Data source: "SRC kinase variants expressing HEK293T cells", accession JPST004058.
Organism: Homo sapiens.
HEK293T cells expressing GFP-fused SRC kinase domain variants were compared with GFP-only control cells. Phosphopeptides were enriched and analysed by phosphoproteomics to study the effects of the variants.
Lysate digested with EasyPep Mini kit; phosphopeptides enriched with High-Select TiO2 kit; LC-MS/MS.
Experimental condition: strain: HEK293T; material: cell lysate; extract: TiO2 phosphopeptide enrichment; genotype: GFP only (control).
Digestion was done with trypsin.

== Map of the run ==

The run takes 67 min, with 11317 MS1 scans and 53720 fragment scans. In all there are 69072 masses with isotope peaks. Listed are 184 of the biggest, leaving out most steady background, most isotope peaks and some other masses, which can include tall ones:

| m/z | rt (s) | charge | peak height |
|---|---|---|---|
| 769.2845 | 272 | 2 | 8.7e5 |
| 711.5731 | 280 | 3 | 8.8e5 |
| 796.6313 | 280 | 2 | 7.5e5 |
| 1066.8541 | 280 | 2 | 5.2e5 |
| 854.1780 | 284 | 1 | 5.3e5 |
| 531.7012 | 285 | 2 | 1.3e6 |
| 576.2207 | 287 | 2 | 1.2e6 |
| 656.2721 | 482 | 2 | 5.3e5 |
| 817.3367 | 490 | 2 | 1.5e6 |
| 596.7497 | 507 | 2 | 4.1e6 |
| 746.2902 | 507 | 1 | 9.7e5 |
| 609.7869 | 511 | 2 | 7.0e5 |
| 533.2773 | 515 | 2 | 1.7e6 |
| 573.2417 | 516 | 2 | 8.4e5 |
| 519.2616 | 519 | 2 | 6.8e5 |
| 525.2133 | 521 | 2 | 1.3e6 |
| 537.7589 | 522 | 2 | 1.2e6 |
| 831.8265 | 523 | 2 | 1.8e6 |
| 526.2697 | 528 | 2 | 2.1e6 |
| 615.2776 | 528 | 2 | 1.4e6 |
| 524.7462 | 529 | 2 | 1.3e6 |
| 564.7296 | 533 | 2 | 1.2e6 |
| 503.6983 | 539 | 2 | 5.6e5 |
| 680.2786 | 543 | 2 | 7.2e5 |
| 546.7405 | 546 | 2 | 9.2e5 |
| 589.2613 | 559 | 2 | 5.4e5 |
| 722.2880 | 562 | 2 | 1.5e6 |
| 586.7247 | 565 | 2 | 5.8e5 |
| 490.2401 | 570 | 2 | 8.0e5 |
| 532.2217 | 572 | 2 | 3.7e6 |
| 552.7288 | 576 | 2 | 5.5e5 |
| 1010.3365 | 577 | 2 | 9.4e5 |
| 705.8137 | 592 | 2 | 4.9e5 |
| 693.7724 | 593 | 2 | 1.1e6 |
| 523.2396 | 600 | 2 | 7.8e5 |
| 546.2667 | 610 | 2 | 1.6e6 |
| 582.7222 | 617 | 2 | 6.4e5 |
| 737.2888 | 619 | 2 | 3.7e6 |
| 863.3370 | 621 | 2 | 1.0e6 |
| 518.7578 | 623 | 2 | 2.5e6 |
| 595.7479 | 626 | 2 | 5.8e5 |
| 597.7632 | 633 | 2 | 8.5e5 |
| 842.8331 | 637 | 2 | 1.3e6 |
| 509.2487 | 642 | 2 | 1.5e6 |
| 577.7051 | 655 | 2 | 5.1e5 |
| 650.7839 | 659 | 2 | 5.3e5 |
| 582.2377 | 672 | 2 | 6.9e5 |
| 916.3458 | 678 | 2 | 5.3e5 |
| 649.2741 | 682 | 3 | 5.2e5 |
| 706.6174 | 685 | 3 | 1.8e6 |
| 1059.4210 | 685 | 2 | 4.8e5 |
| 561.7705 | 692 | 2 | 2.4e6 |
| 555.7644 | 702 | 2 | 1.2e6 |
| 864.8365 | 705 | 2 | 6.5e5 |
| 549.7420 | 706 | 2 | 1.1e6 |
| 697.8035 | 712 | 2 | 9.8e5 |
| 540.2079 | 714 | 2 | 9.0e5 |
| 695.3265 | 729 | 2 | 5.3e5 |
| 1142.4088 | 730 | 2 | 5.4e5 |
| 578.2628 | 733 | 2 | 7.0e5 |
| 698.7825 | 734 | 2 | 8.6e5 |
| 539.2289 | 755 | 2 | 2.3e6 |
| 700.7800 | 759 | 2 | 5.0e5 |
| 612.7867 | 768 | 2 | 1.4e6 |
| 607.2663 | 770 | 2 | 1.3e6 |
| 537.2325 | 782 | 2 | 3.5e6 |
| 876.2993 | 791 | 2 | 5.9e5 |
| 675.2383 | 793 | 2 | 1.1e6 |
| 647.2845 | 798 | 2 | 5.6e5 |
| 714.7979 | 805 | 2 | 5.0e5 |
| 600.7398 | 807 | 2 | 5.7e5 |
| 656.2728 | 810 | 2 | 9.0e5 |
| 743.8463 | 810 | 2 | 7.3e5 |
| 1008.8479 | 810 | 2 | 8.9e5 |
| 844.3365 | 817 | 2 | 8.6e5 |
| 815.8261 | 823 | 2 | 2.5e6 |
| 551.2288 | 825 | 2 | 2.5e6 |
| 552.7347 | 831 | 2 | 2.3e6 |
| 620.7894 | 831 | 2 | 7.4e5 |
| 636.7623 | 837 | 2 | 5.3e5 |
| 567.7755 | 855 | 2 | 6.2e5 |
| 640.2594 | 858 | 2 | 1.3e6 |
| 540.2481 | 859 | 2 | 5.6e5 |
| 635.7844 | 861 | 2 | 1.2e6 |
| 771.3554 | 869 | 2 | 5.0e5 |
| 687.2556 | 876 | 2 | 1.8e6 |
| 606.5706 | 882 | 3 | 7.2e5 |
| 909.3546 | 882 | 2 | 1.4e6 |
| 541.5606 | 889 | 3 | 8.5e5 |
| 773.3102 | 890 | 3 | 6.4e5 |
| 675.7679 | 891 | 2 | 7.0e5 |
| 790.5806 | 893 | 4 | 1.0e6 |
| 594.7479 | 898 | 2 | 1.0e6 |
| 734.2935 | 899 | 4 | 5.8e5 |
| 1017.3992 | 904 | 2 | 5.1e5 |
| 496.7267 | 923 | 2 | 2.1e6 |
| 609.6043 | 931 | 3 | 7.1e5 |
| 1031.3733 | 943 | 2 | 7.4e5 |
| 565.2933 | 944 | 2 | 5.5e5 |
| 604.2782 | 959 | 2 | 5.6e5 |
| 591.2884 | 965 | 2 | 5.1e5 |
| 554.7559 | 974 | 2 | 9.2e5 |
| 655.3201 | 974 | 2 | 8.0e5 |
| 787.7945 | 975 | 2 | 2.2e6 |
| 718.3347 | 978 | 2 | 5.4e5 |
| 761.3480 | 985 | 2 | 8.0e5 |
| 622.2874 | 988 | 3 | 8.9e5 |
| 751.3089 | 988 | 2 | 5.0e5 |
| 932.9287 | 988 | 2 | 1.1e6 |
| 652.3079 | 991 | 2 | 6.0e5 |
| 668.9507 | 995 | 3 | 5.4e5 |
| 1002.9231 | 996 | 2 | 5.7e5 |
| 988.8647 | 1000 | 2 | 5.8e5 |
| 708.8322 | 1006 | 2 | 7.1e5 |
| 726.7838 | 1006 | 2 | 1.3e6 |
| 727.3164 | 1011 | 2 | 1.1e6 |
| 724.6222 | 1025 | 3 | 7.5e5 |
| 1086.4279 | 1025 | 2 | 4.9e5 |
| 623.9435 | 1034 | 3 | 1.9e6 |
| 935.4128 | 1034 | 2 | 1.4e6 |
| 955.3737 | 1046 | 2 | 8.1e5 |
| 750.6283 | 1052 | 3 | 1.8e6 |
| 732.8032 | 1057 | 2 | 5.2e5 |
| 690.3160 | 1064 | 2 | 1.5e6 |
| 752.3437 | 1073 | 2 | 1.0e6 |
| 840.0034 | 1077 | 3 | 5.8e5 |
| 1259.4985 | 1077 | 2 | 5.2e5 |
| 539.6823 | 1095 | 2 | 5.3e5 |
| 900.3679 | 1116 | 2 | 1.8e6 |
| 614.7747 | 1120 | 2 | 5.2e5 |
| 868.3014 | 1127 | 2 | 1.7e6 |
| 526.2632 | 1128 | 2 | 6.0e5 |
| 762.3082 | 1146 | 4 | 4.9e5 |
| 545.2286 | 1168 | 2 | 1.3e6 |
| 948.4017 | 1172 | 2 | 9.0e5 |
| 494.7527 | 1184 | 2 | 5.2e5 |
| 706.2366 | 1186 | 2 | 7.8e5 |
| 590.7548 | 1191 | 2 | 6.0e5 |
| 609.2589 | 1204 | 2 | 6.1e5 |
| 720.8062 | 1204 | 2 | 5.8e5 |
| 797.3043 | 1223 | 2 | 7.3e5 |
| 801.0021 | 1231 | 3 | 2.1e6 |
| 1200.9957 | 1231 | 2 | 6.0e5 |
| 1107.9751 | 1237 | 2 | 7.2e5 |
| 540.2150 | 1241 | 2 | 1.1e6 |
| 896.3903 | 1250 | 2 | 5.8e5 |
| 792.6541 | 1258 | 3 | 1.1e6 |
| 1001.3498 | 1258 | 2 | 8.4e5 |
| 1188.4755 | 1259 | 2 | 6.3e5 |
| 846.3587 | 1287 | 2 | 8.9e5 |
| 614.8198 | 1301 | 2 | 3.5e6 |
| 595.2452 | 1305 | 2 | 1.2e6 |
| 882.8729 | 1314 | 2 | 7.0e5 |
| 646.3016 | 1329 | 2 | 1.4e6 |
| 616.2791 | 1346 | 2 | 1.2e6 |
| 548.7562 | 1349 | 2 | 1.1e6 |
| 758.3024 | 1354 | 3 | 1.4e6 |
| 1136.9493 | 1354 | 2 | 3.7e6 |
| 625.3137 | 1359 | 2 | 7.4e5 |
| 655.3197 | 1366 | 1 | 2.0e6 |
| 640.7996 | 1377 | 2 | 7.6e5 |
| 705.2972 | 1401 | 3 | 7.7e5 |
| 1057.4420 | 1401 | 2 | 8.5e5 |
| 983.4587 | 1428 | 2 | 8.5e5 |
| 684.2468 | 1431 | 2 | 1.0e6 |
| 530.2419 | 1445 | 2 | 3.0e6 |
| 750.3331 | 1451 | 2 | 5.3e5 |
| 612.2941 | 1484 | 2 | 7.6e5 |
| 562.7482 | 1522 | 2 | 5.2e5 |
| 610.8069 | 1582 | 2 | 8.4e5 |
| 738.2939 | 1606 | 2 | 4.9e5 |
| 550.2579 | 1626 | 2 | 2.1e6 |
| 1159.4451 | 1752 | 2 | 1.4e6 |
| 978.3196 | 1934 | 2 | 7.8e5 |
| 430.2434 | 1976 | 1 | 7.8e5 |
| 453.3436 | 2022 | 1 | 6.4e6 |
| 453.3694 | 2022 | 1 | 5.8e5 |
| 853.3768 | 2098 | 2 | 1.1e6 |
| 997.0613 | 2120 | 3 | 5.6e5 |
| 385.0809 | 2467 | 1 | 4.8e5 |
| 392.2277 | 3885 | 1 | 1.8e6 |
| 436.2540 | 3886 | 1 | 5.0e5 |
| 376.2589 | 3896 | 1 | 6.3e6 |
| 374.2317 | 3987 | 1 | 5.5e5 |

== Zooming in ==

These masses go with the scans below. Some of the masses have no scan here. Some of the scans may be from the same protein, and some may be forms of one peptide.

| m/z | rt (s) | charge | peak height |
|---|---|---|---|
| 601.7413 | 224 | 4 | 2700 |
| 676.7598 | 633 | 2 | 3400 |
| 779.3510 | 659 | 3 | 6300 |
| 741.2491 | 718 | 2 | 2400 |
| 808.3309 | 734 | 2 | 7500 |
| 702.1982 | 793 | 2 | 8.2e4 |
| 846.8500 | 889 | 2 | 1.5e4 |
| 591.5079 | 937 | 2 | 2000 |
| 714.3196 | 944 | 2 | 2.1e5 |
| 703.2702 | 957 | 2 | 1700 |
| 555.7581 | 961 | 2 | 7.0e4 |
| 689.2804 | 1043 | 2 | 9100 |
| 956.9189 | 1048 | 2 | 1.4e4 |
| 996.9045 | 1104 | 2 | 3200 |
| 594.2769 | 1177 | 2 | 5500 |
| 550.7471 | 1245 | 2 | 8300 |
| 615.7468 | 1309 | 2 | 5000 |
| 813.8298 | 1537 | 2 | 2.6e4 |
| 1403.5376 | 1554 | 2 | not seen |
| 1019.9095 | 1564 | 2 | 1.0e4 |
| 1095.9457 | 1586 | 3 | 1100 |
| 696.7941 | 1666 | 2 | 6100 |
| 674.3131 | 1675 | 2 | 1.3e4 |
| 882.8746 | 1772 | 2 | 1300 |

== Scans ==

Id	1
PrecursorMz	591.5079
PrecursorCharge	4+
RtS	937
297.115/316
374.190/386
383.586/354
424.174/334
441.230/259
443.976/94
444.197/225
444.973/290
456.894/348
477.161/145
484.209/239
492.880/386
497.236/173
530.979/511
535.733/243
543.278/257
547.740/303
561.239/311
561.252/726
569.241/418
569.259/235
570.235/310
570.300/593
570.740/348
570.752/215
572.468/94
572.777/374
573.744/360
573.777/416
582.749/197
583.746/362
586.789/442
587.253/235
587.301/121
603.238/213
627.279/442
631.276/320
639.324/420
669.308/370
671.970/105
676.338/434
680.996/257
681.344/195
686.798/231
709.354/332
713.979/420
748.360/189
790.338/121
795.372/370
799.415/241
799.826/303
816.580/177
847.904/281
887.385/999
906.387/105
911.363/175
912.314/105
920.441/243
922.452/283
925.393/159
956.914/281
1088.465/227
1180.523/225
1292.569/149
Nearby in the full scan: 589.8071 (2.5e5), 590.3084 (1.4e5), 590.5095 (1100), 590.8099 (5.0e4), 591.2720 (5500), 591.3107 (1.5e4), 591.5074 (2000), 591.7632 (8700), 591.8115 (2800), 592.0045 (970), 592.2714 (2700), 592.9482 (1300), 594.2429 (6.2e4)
Peptide call: SHPETLTHTAS(ph)PHPGGAEEGDR, probability 65%; or S(ph)HPETLTHTASPHPGGAEEGDR, probability 10%; or SHPETLT(ph)HTASPHPGGAEEGDR, probability 5%; or none of these, probability 20%
Source protein: Ankyrin repeat and SAM domain-containing protein 1A (ANKS1A, Q92625), if the peptide is right
Fragments explained for the first candidate: 790.338 -> y8; 887.385 -> y9 +P; 444.197 -> y9 2+; 561.252 -> y11 2+ +PH; 906.387 -> y17 2+; 956.914 -> y18 2+ +T; 492.880 -> b13 3+; 631.276 -> y13-H3PO4 2+; 748.360 -> b7-H2O; 572.777 -> b11-H3PO4 2+; 795.372 -> b16-H3PO4 2+; 587.253 -> parent-NH3 4+

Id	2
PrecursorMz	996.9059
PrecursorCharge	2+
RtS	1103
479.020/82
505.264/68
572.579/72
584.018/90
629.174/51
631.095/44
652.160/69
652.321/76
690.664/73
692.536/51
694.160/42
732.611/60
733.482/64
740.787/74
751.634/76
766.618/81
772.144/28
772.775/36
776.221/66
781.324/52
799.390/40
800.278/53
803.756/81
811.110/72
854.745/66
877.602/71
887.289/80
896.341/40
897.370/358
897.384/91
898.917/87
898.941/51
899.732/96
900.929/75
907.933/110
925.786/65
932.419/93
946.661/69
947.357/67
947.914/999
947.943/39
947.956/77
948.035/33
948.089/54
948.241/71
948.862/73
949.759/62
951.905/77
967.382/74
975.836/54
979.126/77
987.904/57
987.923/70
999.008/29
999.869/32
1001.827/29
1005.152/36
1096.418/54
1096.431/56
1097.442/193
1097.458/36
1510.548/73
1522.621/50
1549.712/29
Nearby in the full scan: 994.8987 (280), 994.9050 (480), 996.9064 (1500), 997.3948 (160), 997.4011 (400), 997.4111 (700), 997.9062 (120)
Peptide call: RSELS(ph)QDAEPAGS(ph)QETK, probability 40%; or RS(ph)ELSQDAEPAGS(ph)QETK, probability 30%; or RSELS(ph)QDAEPAGSQET(ph)K, probability 10%; or RS(ph)ELSQDAEPAGSQET(ph)K, probability 10%
Source protein: U3 small nucleolar RNA-associated protein 14 homolog A (UTP14A, Q9BVJ6)
Fragments explained for the first candidate: 505.264 -> y4; 897.370 -> y8; 1097.458 -> y10 +AE; 781.324 -> b6; 896.341 -> b7 +D; 967.382 -> b8 +A; 1096.431 -> b9 +E; 799.390 -> y8-H3PO4; 1522.621 -> y14-H3PO4; 800.278 -> b14-NH3 2+; 947.914 -> parent-H3PO4 2+; 987.904 -> parent-H2O 2+

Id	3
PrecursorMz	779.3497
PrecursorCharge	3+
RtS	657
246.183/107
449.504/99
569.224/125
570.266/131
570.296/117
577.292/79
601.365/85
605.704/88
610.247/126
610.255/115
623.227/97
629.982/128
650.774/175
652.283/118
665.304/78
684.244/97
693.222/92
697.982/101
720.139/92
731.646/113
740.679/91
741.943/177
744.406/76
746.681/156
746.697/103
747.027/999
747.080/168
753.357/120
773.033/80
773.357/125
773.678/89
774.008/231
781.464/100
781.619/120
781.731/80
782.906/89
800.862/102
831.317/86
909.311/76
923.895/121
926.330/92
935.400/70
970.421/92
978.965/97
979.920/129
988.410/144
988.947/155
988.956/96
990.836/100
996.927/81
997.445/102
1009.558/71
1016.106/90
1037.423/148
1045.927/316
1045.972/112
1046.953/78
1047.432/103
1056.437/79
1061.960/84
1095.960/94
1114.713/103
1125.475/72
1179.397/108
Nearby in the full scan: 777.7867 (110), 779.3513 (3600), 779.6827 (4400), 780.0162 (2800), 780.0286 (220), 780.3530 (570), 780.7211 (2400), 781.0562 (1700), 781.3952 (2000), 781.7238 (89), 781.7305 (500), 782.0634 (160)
Peptide call: RGS(ph)QNSSEHRPPASSTSEDVK, probability 60%; or RGSQNS(ph)SEHRPPASSTSEDVK, probability 10%; or RGSQNSS(ph)EHRPPASSTSEDVK, probability 5%; or none of these, probability 25%
Source protein: Zinc finger protein 609 (ZNF609, O15014), if the peptide is right
Fragments explained for the first candidate: 246.183 -> y2 +VK; 577.292 -> y5 +SED; 1061.960 -> y19 2+; 623.227 -> b5; 926.330 -> b8 +SSE; 610.255 -> b10 2+ +HR; 923.895 -> b17 2+; 988.410 -> b18 2+ +E; 1045.927 -> b19 2+ +D; 693.222 -> b6-NH3; 909.311 -> b8-NH3; 979.920 -> b18-NH3 2+; 996.927 -> b19-H3PO4 2+; 1037.423 -> b19-NH3 2+; 746.681 -> parent-H3PO4 3+; 773.357 -> parent-H2O 3+; 773.678 -> parent-NH3 3+; 774.008 -> parent-NH3 3+ isotope

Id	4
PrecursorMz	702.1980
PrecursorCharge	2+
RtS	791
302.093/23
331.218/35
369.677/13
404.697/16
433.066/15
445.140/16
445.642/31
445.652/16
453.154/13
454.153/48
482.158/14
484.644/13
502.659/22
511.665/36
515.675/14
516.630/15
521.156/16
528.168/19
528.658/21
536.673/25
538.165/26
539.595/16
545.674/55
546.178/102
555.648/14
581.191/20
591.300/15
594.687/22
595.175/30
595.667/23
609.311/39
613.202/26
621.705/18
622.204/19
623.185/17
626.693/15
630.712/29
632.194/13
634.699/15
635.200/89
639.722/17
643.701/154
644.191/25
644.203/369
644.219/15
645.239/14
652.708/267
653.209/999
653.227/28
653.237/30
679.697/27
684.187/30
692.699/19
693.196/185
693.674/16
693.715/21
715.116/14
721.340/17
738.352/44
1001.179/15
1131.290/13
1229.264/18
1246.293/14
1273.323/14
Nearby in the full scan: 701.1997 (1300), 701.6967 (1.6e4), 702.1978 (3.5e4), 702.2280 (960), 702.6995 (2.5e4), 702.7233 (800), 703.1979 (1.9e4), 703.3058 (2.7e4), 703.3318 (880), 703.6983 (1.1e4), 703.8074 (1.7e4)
Peptide call: no confident match

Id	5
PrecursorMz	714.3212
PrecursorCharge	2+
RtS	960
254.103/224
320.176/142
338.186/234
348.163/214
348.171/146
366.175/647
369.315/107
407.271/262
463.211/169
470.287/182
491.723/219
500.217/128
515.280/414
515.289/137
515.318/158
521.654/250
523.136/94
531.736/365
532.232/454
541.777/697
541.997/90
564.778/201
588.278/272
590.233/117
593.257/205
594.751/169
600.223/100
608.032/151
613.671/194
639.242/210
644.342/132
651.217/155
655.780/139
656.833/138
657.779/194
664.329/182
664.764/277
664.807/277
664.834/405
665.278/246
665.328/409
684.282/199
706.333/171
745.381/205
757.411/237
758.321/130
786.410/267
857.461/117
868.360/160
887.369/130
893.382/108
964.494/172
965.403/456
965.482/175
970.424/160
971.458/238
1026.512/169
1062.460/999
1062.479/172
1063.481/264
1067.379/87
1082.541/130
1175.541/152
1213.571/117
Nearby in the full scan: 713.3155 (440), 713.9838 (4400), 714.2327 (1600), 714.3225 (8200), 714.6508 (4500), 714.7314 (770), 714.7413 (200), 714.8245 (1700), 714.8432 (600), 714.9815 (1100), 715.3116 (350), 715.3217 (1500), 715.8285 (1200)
Peptide call: DHLPPPSSAS(ph)PSR, probability 65%; or DHLPPPSS(ph)ASPSR, probability 15%; or DHLPPPSSASPS(ph)R, probability 10%; or DHLPPPS(ph)SASPSR, probability 5%
Source protein: UV-stimulated scaffold protein A (UVSSA, Q2YD98)
Fragments explained for the first candidate: 684.282 -> y6; 868.360 -> y8 +PS; 965.403 -> y9 +P; 1062.460 -> y10 +P; 531.736 -> y10 2+; 1175.541 -> y11 +L; 588.278 -> y11 2+; 366.175 -> b3 +DHL; 964.494 -> y10-H3PO4; 348.163 -> b3-H2O; 971.458 -> b10-H3PO4; 338.186 -> a3; 665.328 -> parent-H3PO4 2+

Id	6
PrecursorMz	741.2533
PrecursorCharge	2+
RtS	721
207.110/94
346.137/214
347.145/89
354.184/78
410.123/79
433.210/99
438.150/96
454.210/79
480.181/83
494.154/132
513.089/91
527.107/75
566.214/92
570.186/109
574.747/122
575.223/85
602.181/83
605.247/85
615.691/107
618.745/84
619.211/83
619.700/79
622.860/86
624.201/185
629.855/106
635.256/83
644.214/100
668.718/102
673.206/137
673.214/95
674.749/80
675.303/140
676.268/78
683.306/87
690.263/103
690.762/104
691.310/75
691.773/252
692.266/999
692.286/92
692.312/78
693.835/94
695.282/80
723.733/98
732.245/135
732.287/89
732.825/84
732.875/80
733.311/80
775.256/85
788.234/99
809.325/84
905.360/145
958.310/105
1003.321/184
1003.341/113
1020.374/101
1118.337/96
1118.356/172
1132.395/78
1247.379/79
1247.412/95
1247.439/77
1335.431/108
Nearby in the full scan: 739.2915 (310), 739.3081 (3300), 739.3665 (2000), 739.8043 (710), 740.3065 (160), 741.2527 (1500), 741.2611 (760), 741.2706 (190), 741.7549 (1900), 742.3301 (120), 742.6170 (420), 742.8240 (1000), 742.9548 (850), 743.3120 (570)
Peptide call: FSEDSQDS(ph)DDEK, probability 99%
Source protein: a variant or close relative of Prostaglandin E synthase 3 (PTGES3, Q15185)
Peaks accounted for: 673.206 -> y5; 788.234 -> y6 +D; 1003.321 -> y8 +SQ; 1118.356 -> y9 +D; 1247.379 -> y10 +E; 624.201 -> y10 2+; 566.214 -> b5; 575.223 -> y5-H3PO4; 690.263 -> y6-H3PO4; 905.360 -> y8-H3PO4; 1020.374 -> y9-H3PO4; 615.691 -> y10-NH3 2+; 346.137 -> b3-H2O; 676.268 -> b6-H2O; 207.110 -> a2; 692.266 -> parent-H3PO4 2+; 732.245 -> parent-H2O 2+; 513.089 -> internal-DS(ph)DD

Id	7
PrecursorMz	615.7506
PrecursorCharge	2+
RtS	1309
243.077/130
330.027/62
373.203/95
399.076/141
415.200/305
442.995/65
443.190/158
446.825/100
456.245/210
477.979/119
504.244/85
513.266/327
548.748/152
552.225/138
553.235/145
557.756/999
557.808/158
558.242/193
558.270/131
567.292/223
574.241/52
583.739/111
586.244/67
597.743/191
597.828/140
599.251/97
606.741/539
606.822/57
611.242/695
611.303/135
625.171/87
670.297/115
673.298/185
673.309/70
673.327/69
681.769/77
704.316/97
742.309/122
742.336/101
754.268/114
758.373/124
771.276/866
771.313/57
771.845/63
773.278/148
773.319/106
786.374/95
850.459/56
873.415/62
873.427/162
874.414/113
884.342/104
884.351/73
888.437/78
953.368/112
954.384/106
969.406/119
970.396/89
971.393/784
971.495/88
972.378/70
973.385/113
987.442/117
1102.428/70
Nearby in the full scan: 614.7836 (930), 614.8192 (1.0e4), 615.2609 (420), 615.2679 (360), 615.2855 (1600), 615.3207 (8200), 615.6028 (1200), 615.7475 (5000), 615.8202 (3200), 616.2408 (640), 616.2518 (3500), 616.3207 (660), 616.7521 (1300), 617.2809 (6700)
Peptide call: QMSLC(cam)GT(ph)PEK, probability 99%
Source protein: Ubiquitin carboxyl-terminal hydrolase 24 (USP24, Q9UPU5)
Peaks accounted for: 373.203 -> y3 +PEK; 611.242 -> y5 +GT(ph); 771.276 -> y6 +C(cam); 884.351 -> y7 +L; 971.393 -> y8 +S; 1102.428 -> y9 +M; 456.245 -> y4-H3PO4; 513.266 -> y5-H3PO4; 673.298 -> y6-H3PO4; 786.374 -> y7-H3PO4; 873.415 -> y8-H3PO4; 953.368 -> y8-H2O; 243.077 -> b2-NH3; 443.190 -> b4-NH3; 606.741 -> parent-H2O 2+; 399.076 -> internal-C(cam)GT(ph)

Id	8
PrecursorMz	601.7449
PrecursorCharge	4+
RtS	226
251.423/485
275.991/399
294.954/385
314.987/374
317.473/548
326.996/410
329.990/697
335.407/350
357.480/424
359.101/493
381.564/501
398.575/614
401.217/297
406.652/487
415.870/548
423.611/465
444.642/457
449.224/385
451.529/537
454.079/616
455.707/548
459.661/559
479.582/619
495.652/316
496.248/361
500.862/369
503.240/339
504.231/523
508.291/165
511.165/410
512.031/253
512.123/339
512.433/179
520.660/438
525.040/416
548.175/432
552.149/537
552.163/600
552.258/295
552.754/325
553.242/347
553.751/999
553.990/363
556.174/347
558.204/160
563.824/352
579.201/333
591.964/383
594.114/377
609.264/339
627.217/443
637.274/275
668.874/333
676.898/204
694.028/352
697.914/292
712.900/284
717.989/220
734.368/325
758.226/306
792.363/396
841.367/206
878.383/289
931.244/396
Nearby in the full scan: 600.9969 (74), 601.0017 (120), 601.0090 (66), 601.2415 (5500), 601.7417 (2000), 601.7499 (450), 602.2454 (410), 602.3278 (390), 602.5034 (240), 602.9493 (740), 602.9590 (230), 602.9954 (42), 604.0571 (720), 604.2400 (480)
Peptide call: unassigned

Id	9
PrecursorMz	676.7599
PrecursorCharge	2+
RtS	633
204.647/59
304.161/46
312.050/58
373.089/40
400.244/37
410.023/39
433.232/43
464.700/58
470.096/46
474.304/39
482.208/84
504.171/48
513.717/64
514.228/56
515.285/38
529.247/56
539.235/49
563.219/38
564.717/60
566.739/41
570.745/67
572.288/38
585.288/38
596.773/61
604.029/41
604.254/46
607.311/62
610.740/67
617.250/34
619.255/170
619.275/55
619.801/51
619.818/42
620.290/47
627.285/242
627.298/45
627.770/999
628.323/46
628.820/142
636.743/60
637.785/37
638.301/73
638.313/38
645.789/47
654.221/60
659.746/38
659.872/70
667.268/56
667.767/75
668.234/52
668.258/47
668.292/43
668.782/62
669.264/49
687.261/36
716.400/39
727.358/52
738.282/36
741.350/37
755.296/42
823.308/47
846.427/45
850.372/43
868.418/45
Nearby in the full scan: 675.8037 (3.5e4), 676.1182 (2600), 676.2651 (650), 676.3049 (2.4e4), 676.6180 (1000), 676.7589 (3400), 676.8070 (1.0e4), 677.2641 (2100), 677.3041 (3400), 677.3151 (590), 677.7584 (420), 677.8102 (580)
Peptide call: GGNC(cam)DLS(ph)HQER, probability 85%; or none of these, probability 15%
Source protein: Kinetochore-associated protein DSN1 homolog (DSN1, Q9H410)
Peaks accounted for: 304.161 -> y2 +ER; 638.301 -> y5-H3PO4; 513.717 -> y8-H3PO4 2+; 570.745 -> y9-H3PO4 2+; 610.740 -> y9-H2O 2+; 823.308 -> b8-H3PO4; 627.770 -> parent-H3PO4 2+; 668.234 -> parent-NH3 2+

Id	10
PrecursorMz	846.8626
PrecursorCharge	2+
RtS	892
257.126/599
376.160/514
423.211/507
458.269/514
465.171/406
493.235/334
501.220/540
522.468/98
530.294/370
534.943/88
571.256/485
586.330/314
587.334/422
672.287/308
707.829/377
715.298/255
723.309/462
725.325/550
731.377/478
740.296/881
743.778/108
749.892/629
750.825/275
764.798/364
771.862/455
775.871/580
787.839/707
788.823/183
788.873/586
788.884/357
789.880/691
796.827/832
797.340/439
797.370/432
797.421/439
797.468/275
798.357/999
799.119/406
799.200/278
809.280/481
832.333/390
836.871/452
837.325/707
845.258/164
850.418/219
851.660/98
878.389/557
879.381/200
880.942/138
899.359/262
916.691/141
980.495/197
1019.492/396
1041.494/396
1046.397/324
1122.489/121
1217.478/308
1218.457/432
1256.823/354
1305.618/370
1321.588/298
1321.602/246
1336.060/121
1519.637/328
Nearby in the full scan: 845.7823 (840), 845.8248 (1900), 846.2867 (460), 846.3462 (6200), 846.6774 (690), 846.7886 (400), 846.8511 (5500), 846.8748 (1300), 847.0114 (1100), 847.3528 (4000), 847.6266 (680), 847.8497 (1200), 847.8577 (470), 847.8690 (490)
Peptide call: ENQQAT(ph)SGPNQPSVR, probability 45%; or ENQQATS(ph)GPNQPSVR, probability 45%
Source protein: Y-box-binding protein 3 (YBX3, P16989)
Fragments explained for the first candidate: 458.269 -> y4; 586.330 -> y5 +Q; 797.421 -> y7 +PN; 1122.489 -> y10 +T(ph)SG; 1321.588 -> y12 +QA; 725.325 -> y13 2+ +Q

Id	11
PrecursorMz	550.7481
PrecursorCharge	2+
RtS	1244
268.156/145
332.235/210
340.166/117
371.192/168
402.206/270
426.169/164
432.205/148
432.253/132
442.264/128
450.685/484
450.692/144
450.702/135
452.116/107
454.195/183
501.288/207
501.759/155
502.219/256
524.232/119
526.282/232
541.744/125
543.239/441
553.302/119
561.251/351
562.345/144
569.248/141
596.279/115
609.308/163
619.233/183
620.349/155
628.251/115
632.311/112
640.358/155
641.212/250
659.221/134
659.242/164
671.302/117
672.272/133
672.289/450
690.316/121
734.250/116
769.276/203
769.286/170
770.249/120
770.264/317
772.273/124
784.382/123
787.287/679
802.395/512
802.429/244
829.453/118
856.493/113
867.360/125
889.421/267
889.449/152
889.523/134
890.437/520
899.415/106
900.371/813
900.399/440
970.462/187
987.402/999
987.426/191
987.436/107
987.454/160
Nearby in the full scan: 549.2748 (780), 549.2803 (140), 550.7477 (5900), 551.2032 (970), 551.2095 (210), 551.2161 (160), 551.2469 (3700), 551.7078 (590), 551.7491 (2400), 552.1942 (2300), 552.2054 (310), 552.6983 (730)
Peptide call: LSLQESES(ph)K, probability 85%; or LSLQES(ph)ESK, probability 15%
Source protein: Bromodomain adjacent to zinc finger domain protein 1A (BAZ1A, Q9NRL2)
Fragments explained for the first candidate: 659.221 -> y5; 787.287 -> y6 +Q; 900.371 -> y7 +L; 450.692 -> y7 2+; 987.402 -> y8 +S; 442.264 -> b4; 432.205 -> y4-H3PO4; 561.251 -> y5-H3PO4; 641.212 -> y5-H2O; 769.276 -> y6-H2O; 770.264 -> y6-NH3; 802.395 -> y7-H3PO4; 889.421 -> y8-H3PO4; 553.302 -> b5-H2O; 501.759 -> parent-H3PO4 2+; 541.744 -> parent-H2O 2+; 371.192 -> internal-LQE

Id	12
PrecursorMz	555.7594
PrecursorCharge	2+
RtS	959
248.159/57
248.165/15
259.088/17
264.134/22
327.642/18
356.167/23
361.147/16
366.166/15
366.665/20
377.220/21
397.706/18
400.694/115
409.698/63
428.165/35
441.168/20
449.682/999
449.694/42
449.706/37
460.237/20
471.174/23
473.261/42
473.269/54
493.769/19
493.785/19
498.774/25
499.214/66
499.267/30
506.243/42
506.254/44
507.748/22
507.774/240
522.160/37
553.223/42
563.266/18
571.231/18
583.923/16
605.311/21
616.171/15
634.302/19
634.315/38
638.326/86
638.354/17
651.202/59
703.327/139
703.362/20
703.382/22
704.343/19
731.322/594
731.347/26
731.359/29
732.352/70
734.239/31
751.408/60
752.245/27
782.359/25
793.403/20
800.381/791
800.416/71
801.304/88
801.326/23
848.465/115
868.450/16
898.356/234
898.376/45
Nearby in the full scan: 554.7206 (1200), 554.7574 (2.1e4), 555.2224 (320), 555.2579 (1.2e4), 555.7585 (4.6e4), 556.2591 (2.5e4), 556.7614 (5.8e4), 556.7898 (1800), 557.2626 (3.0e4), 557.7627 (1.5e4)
Peptide call: LVPS(ph)QEETK, probability 99%
Source protein: Nuclear autoantigenic sperm protein (NASP, P49321)
Peaks accounted for: 248.159 -> y2 +TK; 506.243 -> y4 +EE; 634.302 -> y5 +Q; 801.304 -> y6 +S(ph); 898.356 -> y7 +P; 449.682 -> y7 2+; 499.214 -> y8 2+ +V; 703.327 -> y6-H3PO4; 800.381 -> y7-H3PO4; 400.694 -> y7-H3PO4 2+; 441.168 -> y7-NH3 2+; 522.160 -> internal-PS(ph)QE; 651.202 -> internal-PS(ph)QEE; 752.245 -> internal-PS(ph)QEET

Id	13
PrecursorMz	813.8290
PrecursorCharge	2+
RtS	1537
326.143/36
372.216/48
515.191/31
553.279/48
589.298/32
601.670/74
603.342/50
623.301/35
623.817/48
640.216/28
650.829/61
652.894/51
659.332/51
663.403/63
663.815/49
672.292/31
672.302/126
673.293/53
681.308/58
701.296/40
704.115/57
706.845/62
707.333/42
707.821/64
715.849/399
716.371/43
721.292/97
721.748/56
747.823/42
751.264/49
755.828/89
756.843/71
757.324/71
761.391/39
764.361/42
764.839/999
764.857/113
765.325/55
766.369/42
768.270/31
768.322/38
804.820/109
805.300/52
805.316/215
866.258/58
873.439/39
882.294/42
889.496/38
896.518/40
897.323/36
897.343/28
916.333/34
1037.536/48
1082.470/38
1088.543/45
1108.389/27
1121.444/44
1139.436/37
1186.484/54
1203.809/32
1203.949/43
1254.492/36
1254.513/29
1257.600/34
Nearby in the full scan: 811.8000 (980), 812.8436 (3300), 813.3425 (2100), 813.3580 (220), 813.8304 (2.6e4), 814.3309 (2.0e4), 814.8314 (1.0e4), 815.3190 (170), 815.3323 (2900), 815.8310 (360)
Peptide call: NAS(ph)AS(ph)FQELEDKK, probability 99%
Source protein: DnaJ homolog subfamily C member 2 (DNAJC2, Q99543)
Peaks accounted for: 761.391 -> y6; 721.292 -> y11 2+; 866.258 -> b7; 1108.389 -> b9 +EL; 1186.484 -> y9-NH3; 553.279 -> y9-H3PO4 2+; 672.302 -> y11-H3PO4 2+; 707.821 -> y12-H3PO4 2+; 326.143 -> b4-H3PO4; 640.216 -> b6-H3PO4; 768.270 -> b7-H3PO4; 897.323 -> b8-H3PO4; 1139.436 -> b10-H3PO4; 1254.492 -> b11-H3PO4; 764.839 -> parent-H3PO4 2+; 804.820 -> parent-H2O 2+; 805.316 -> parent-NH3 2+

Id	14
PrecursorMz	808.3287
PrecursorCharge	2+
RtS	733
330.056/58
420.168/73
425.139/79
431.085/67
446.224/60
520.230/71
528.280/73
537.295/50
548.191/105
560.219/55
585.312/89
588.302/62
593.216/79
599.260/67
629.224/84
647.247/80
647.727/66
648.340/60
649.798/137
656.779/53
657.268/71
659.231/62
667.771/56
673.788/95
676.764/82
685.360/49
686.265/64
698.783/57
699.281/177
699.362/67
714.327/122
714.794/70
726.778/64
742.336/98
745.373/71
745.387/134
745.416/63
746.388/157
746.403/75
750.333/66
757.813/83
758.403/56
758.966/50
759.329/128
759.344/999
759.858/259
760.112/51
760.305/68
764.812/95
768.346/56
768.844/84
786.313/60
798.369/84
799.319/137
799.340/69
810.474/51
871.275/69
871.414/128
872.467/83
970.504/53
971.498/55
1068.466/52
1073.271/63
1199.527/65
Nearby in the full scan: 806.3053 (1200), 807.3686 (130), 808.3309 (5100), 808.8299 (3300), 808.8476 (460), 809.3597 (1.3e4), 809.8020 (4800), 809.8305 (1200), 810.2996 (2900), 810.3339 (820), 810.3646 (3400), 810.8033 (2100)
Peptide call: TSDDEVGS(ph)PKEESR, probability 99%
Source protein: Aftiphilin (AFTPH, Q6ULP2)
Peaks accounted for: 520.230 -> y4; 648.340 -> y5 +K; 745.387 -> y6 +P; 1068.466 -> y9 +VGS(ph); 599.260 -> y10 2+ +E; 656.779 -> y11 2+ +D; 757.813 -> y13 2+ +SD; 548.191 -> b5; 647.247 -> b6 +V; 871.275 -> b8 +GS(ph); 871.414 -> y8-H3PO4; 970.504 -> y9-H3PO4; 686.265 -> b7-H2O; 759.344 -> parent-H3PO4 2+; 799.319 -> parent-H2O 2+

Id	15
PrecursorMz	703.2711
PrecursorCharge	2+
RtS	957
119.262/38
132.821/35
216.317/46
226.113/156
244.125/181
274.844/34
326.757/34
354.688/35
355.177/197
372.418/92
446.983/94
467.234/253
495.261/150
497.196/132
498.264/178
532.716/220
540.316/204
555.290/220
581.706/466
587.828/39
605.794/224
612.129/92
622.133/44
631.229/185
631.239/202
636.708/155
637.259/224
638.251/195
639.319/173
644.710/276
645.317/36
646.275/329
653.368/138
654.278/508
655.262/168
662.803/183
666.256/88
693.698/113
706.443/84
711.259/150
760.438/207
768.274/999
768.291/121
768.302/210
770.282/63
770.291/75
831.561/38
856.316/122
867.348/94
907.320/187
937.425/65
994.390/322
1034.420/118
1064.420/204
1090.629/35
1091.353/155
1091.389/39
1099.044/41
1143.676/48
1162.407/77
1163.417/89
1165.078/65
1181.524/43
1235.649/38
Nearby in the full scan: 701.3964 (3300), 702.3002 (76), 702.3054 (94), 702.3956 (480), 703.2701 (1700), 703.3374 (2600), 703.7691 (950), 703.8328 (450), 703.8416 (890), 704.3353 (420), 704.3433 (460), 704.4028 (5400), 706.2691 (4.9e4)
Peptide call: GSVAGS(ph)VGC(cam)C(cam)SER, probability 99%
Source protein: Desmocollin-2 (DSC2, Q02487)
Peaks accounted for: 711.259 -> y5; 768.274 -> y6 +G; 867.348 -> y7 +V; 1091.353 -> y9 +GS(ph); 1162.407 -> y10 +A; 581.706 -> y10 2+; 631.239 -> y11 2+ +V; 244.125 -> b3 +GSV; 638.251 -> b7; 497.196 -> y9-H3PO4 2+; 1064.420 -> y10-H3PO4; 532.716 -> y10-H3PO4 2+; 654.278 -> parent-H3PO4 2+; 1163.417 -> y10 isotope

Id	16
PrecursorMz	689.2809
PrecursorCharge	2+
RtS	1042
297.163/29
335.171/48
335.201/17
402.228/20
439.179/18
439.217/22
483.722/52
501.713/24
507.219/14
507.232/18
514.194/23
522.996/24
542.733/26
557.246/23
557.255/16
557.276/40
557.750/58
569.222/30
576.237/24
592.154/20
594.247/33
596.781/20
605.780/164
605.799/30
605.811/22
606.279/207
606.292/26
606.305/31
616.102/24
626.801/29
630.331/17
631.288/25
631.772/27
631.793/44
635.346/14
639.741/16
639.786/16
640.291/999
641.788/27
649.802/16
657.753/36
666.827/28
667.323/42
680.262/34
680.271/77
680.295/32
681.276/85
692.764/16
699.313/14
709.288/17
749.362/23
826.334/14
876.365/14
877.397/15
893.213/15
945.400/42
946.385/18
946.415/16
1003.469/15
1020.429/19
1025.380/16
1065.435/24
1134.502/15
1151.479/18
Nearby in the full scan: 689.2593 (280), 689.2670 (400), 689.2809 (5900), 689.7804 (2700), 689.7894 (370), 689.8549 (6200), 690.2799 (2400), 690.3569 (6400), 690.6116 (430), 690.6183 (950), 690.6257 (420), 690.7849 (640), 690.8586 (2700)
Peptide call: S(ph)PFRESSGDGMK, probability 99%
Source protein: Zinc finger protein 609 (ZNF609, O15014)
Peaks accounted for: 335.171 -> y3 +GMK; 507.219 -> y5 +GD; 594.247 -> y6 +S; 681.276 -> y7 +S; 483.722 -> y9 2+ +RE; 557.255 -> y10 2+ +F; 605.780 -> y11 2+ +P; 576.237 -> y6-H2O; 596.781 -> y11-H2O 2+; 945.400 -> b9-H3PO4; 1025.380 -> b9-H2O; 501.713 -> b10-H3PO4 2+; 640.291 -> parent-H3PO4 2+; 680.271 -> parent-H2O 2+; 606.279 -> y11 2+ isotope

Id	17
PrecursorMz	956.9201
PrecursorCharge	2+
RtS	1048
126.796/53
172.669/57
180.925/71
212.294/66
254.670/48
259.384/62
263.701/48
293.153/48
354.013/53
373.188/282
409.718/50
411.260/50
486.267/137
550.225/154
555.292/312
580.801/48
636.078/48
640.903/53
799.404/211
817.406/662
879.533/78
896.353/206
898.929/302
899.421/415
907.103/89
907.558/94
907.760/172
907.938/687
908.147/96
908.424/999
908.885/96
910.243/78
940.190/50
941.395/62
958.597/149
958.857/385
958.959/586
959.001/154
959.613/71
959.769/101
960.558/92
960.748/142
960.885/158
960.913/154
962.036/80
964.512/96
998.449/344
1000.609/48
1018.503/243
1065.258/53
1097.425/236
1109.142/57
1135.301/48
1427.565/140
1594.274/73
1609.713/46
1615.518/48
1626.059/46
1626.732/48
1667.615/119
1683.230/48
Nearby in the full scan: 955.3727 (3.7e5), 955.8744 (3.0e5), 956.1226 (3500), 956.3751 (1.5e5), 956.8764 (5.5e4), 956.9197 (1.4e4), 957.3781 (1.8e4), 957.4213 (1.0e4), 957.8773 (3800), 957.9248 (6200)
Peptide call: RSELS(ph)QDAEPAGSQETK, probability 90%
Source protein: U3 small nucleolar RNA-associated protein 14 homolog A (UTP14A, Q9BVJ6)
Peaks accounted for: 817.406 -> y8; 1427.565 -> y13; 373.188 -> b3 +RSE; 486.267 -> b4 +L; 896.353 -> b7 +S(ph)QD; 799.404 -> y8-H2O; 555.292 -> b5-H3PO4; 998.449 -> b9-H3PO4; 907.938 -> parent-H3PO4 2+

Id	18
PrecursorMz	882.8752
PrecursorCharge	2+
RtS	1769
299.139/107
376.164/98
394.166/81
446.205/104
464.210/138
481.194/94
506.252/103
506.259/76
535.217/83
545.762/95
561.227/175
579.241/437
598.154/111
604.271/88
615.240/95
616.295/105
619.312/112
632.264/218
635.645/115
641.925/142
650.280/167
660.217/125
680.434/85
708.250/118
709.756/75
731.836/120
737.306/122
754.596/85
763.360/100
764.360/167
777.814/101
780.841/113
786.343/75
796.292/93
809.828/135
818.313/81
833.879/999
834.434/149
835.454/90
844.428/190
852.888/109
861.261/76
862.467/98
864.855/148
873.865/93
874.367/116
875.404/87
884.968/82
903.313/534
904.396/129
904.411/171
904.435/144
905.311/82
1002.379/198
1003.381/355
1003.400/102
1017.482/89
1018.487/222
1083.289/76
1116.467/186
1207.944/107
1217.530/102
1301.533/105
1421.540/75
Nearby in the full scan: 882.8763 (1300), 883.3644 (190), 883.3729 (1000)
Peptide call: FGSTADALVS(ph)DDETTR, probability 75%; or FGSTADALVSDDET(ph)TR, probability 15%; or FGSTADALVSDDETT(ph)R, probability 10%
Source protein: Transport and Golgi organization protein 1 homolog (MIA3, Q5JRA6)
Fragments explained for the first candidate: 506.259 -> y4; 903.313 -> y7 +S(ph)DD; 1002.379 -> y8 +V; 1301.533 -> y11 +DAL; 737.306 -> y13 2+ +TA; 464.210 -> b5; 579.241 -> b6 +D; 650.280 -> b7 +A; 763.360 -> b8 +L; 904.396 -> y8-H3PO4; 1017.482 -> y9-H3PO4; 731.836 -> y14-H3PO4 2+; 446.205 -> b5-H2O; 561.227 -> b6-H2O; 632.264 -> b7-H2O; 844.428 -> b9-H2O; 833.879 -> parent-H3PO4 2+; 873.865 -> parent-H2O 2+; 874.367 -> parent-NH3 2+

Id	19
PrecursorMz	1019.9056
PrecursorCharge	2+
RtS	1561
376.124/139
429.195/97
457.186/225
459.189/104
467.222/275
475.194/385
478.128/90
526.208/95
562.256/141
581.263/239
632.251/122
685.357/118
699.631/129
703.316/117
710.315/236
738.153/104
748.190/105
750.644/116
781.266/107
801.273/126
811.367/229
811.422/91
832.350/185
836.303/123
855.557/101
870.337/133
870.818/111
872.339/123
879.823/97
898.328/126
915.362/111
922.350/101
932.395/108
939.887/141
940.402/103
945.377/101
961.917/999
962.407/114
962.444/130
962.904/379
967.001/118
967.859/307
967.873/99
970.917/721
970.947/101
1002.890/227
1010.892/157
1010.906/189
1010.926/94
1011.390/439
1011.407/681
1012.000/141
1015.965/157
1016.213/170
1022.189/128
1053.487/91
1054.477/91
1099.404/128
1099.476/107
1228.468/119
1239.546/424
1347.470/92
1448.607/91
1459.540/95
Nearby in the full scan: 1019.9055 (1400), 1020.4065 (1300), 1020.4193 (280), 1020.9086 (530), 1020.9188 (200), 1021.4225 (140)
Peptide call: C(cam)QSVSS(ph)AGELETENYER, probability 65%; or C(cam)QSVS(ph)SAGELETENYER, probability 30%
Source protein: Trimethylguanosine synthase (TGS1, Q96RS0)
Fragments explained for the first candidate: 467.222 -> y3 +YER; 581.263 -> y4 +N; 710.315 -> y5 +E; 811.367 -> y6 +T; 940.402 -> y7 +E; 1053.487 -> y8 +L; 1239.546 -> y10 +GE; 832.350 -> y14 2+; 939.887 -> y16 2+ +QS; 376.124 -> b3 +C(cam)QS; 475.194 -> b4 +V; 1099.404 -> b10; 1228.468 -> b11 +E; 457.186 -> b4-H2O; 970.917 -> parent-H3PO4 2+; 1010.906 -> parent-H2O 2+; 1011.390 -> parent-NH3 2+; 429.195 -> internal-GELE

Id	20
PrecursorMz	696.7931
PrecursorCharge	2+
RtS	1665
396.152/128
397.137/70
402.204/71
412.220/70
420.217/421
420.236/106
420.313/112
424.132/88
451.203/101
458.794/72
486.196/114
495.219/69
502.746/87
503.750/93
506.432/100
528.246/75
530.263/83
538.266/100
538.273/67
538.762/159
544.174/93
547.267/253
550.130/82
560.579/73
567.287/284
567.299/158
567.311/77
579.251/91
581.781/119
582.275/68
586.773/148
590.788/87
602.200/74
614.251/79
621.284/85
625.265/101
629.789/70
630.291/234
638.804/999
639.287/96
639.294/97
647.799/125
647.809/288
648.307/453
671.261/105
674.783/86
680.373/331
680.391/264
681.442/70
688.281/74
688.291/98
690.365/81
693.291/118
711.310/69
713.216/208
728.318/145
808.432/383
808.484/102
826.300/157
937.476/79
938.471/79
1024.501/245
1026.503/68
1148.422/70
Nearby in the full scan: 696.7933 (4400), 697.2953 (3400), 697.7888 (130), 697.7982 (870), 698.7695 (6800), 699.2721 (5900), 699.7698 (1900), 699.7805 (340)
Peptide call: NSS(ph)SEQLFSSAR, probability 65%; or NS(ph)SSEQLFSSAR, probability 20%; or NSSS(ph)EQLFSSAR, probability 10%
Source protein: Cell division cycle-associated 7-like protein (CDCA7L, Q96GN5)
Fragments explained for the first candidate: 420.217 -> y4; 567.287 -> y5 +F; 680.373 -> y6 +L; 808.432 -> y7 +Q; 937.476 -> y8 +E; 1024.501 -> y9 +S; 713.216 -> b6; 826.300 -> b7 +L; 402.204 -> y4-H2O; 503.750 -> y9-H2O 2+; 547.267 -> y10-H3PO4 2+; 590.788 -> y11-H3PO4 2+; 728.318 -> b7-H3PO4; 647.809 -> parent-H3PO4 2+; 688.281 -> parent-NH3 2+; 648.307 -> parent-H3PO4 2+ isotope

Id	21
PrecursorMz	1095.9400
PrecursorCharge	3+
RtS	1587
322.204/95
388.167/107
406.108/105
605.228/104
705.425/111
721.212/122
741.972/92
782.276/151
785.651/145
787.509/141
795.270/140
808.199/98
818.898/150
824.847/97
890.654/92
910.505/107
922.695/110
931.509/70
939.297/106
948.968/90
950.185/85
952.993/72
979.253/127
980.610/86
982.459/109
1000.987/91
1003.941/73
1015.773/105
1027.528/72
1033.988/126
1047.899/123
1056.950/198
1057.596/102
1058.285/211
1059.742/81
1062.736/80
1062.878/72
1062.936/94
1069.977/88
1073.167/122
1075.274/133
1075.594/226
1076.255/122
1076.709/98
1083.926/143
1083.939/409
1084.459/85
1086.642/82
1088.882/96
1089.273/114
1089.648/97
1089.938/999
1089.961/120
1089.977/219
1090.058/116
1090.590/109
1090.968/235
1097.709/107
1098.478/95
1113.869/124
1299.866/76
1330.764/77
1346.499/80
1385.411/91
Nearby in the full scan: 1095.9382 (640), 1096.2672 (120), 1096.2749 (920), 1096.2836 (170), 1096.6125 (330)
Peptide call: unknown

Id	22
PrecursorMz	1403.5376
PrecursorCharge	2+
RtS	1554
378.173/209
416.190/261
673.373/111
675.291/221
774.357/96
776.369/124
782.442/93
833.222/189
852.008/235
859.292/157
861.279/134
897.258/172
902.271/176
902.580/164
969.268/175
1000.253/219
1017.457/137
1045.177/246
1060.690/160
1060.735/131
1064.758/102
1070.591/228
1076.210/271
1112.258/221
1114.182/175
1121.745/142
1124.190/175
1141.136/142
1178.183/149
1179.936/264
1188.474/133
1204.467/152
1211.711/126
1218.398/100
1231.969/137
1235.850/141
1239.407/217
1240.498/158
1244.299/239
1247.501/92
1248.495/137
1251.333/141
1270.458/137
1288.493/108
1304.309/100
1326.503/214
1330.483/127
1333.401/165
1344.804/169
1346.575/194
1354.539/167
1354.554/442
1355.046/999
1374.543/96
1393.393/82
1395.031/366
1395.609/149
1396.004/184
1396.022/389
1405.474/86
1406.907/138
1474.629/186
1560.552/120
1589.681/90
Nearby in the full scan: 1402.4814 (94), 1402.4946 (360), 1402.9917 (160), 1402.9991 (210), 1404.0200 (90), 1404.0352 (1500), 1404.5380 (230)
Peptide call: TEDESLVENNDNIDETEGS(ph)EEDDK, probability 80%; or TEDESLVENNDNIDET(ph)EGSEEDDK, probability 10%
Source protein: a variant or close relative of Nuclear autoantigenic sperm protein (NASP, P49321)
Fragments explained for the first candidate: 859.292 -> y7; 1218.398 -> y10 +ETE; 1560.552 -> y13 +NID; 1288.493 -> y22 2+; 675.291 -> b6; 774.357 -> b7 +V; 1017.457 -> b9 +EN; 1354.539 -> parent-H3PO4 2+; 1395.031 -> parent-NH3 2+

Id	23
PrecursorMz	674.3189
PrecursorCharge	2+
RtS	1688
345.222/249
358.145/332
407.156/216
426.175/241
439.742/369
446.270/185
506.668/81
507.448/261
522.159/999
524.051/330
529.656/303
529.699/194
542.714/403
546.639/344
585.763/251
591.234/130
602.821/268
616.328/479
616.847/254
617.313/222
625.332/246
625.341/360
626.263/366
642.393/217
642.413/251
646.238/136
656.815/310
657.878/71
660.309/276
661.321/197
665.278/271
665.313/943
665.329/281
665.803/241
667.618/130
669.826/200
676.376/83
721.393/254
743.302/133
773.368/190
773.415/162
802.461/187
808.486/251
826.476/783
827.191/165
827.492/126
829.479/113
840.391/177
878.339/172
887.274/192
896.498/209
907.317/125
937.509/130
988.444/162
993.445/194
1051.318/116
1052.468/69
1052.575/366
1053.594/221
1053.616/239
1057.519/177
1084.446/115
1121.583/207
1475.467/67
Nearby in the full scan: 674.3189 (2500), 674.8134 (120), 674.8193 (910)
Peptide call: QS(ph)PEPSPVTLGR, probability 99%
Source protein: Bromodomain adjacent to zinc finger domain protein 1A (BAZ1A, Q9NRL2)
Peaks accounted for: 345.222 -> y3 +LGR; 446.270 -> y4 +T; 642.393 -> y6 +PV; 826.476 -> y8 +PS; 1052.575 -> y10 +PE; 522.159 -> b4; 937.509 -> y9-H2O; 1121.583 -> y11-H3PO4; 625.332 -> parent-H3PO4 2+; 665.313 -> parent-H2O 2+; 665.803 -> parent-NH3 2+

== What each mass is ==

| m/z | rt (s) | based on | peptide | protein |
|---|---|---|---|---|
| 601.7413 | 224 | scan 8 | unassigned | - |
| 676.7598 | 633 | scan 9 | GGNC(cam)DLS(ph)HQER | DSN1 |
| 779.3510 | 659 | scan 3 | RGS(ph)QNSSEHRPPASSTSEDVK (uncertain) | ZNF609, if the peptide is right |
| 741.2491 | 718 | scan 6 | FSEDSQDS(ph)DDEK | a variant or close relative of PTGES3 |
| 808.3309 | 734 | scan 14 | TSDDEVGS(ph)PKEESR | AFTPH |
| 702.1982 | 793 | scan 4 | unassigned | - |
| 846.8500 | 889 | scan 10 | ENQQAT(ph)SGPNQPSVR (site uncertain) | YBX3 |
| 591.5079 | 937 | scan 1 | SHPETLTHTAS(ph)PHPGGAEEGDR (uncertain) | ANKS1A, if the peptide is right |
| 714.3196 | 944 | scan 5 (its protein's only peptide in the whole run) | DHLPPPSSAS(ph)PSR (site uncertain) | UVSSA (rests on one peptide) |
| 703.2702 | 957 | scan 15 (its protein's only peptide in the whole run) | GSVAGS(ph)VGC(cam)C(cam)SER | DSC2 (rests on one peptide) |
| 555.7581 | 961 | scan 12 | LVPS(ph)QEETK | NASP |
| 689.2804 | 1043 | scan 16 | S(ph)PFRESSGDGMK | ZNF609 |
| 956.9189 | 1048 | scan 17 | RSELS(ph)QDAEPAGSQETK | UTP14A |
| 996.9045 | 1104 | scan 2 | RSELS(ph)QDAEPAGS(ph)QETK (site uncertain) | UTP14A |
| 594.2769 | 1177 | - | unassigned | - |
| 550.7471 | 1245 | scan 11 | LSLQESES(ph)K (site uncertain) | BAZ1A |
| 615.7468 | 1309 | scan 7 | QMSLC(cam)GT(ph)PEK | USP24 |
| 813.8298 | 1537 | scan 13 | NAS(ph)AS(ph)FQELEDKK | DNAJC2 |
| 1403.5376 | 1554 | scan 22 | TEDESLVENNDNIDETEGS(ph)EEDDK (site uncertain) | a variant or close relative of NASP |
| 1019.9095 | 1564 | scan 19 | C(cam)QSVSS(ph)AGELETENYER (site uncertain) | TGS1 |
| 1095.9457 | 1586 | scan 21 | unassigned | - |
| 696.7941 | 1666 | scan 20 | NSS(ph)SEQLFSSAR (site uncertain) | CDCA7L |
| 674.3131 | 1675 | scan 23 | QS(ph)PEPSPVTLGR | BAZ1A |
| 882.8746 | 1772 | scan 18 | FGSTADALVS(ph)DDETTR (site uncertain) | MIA3 |

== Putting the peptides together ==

- Scans 11 and 23: 2 peptides of Bromodomain adjacent to zinc finger domain protein 1A (BAZ1A, Q9NRL2). These scans cover residues 1397-1405 and 1412-1423 of its 1556 residues.
- Scans 12 and 22: 2 peptides of Nuclear autoantigenic sperm protein (NASP, P49321) or of its close relatives.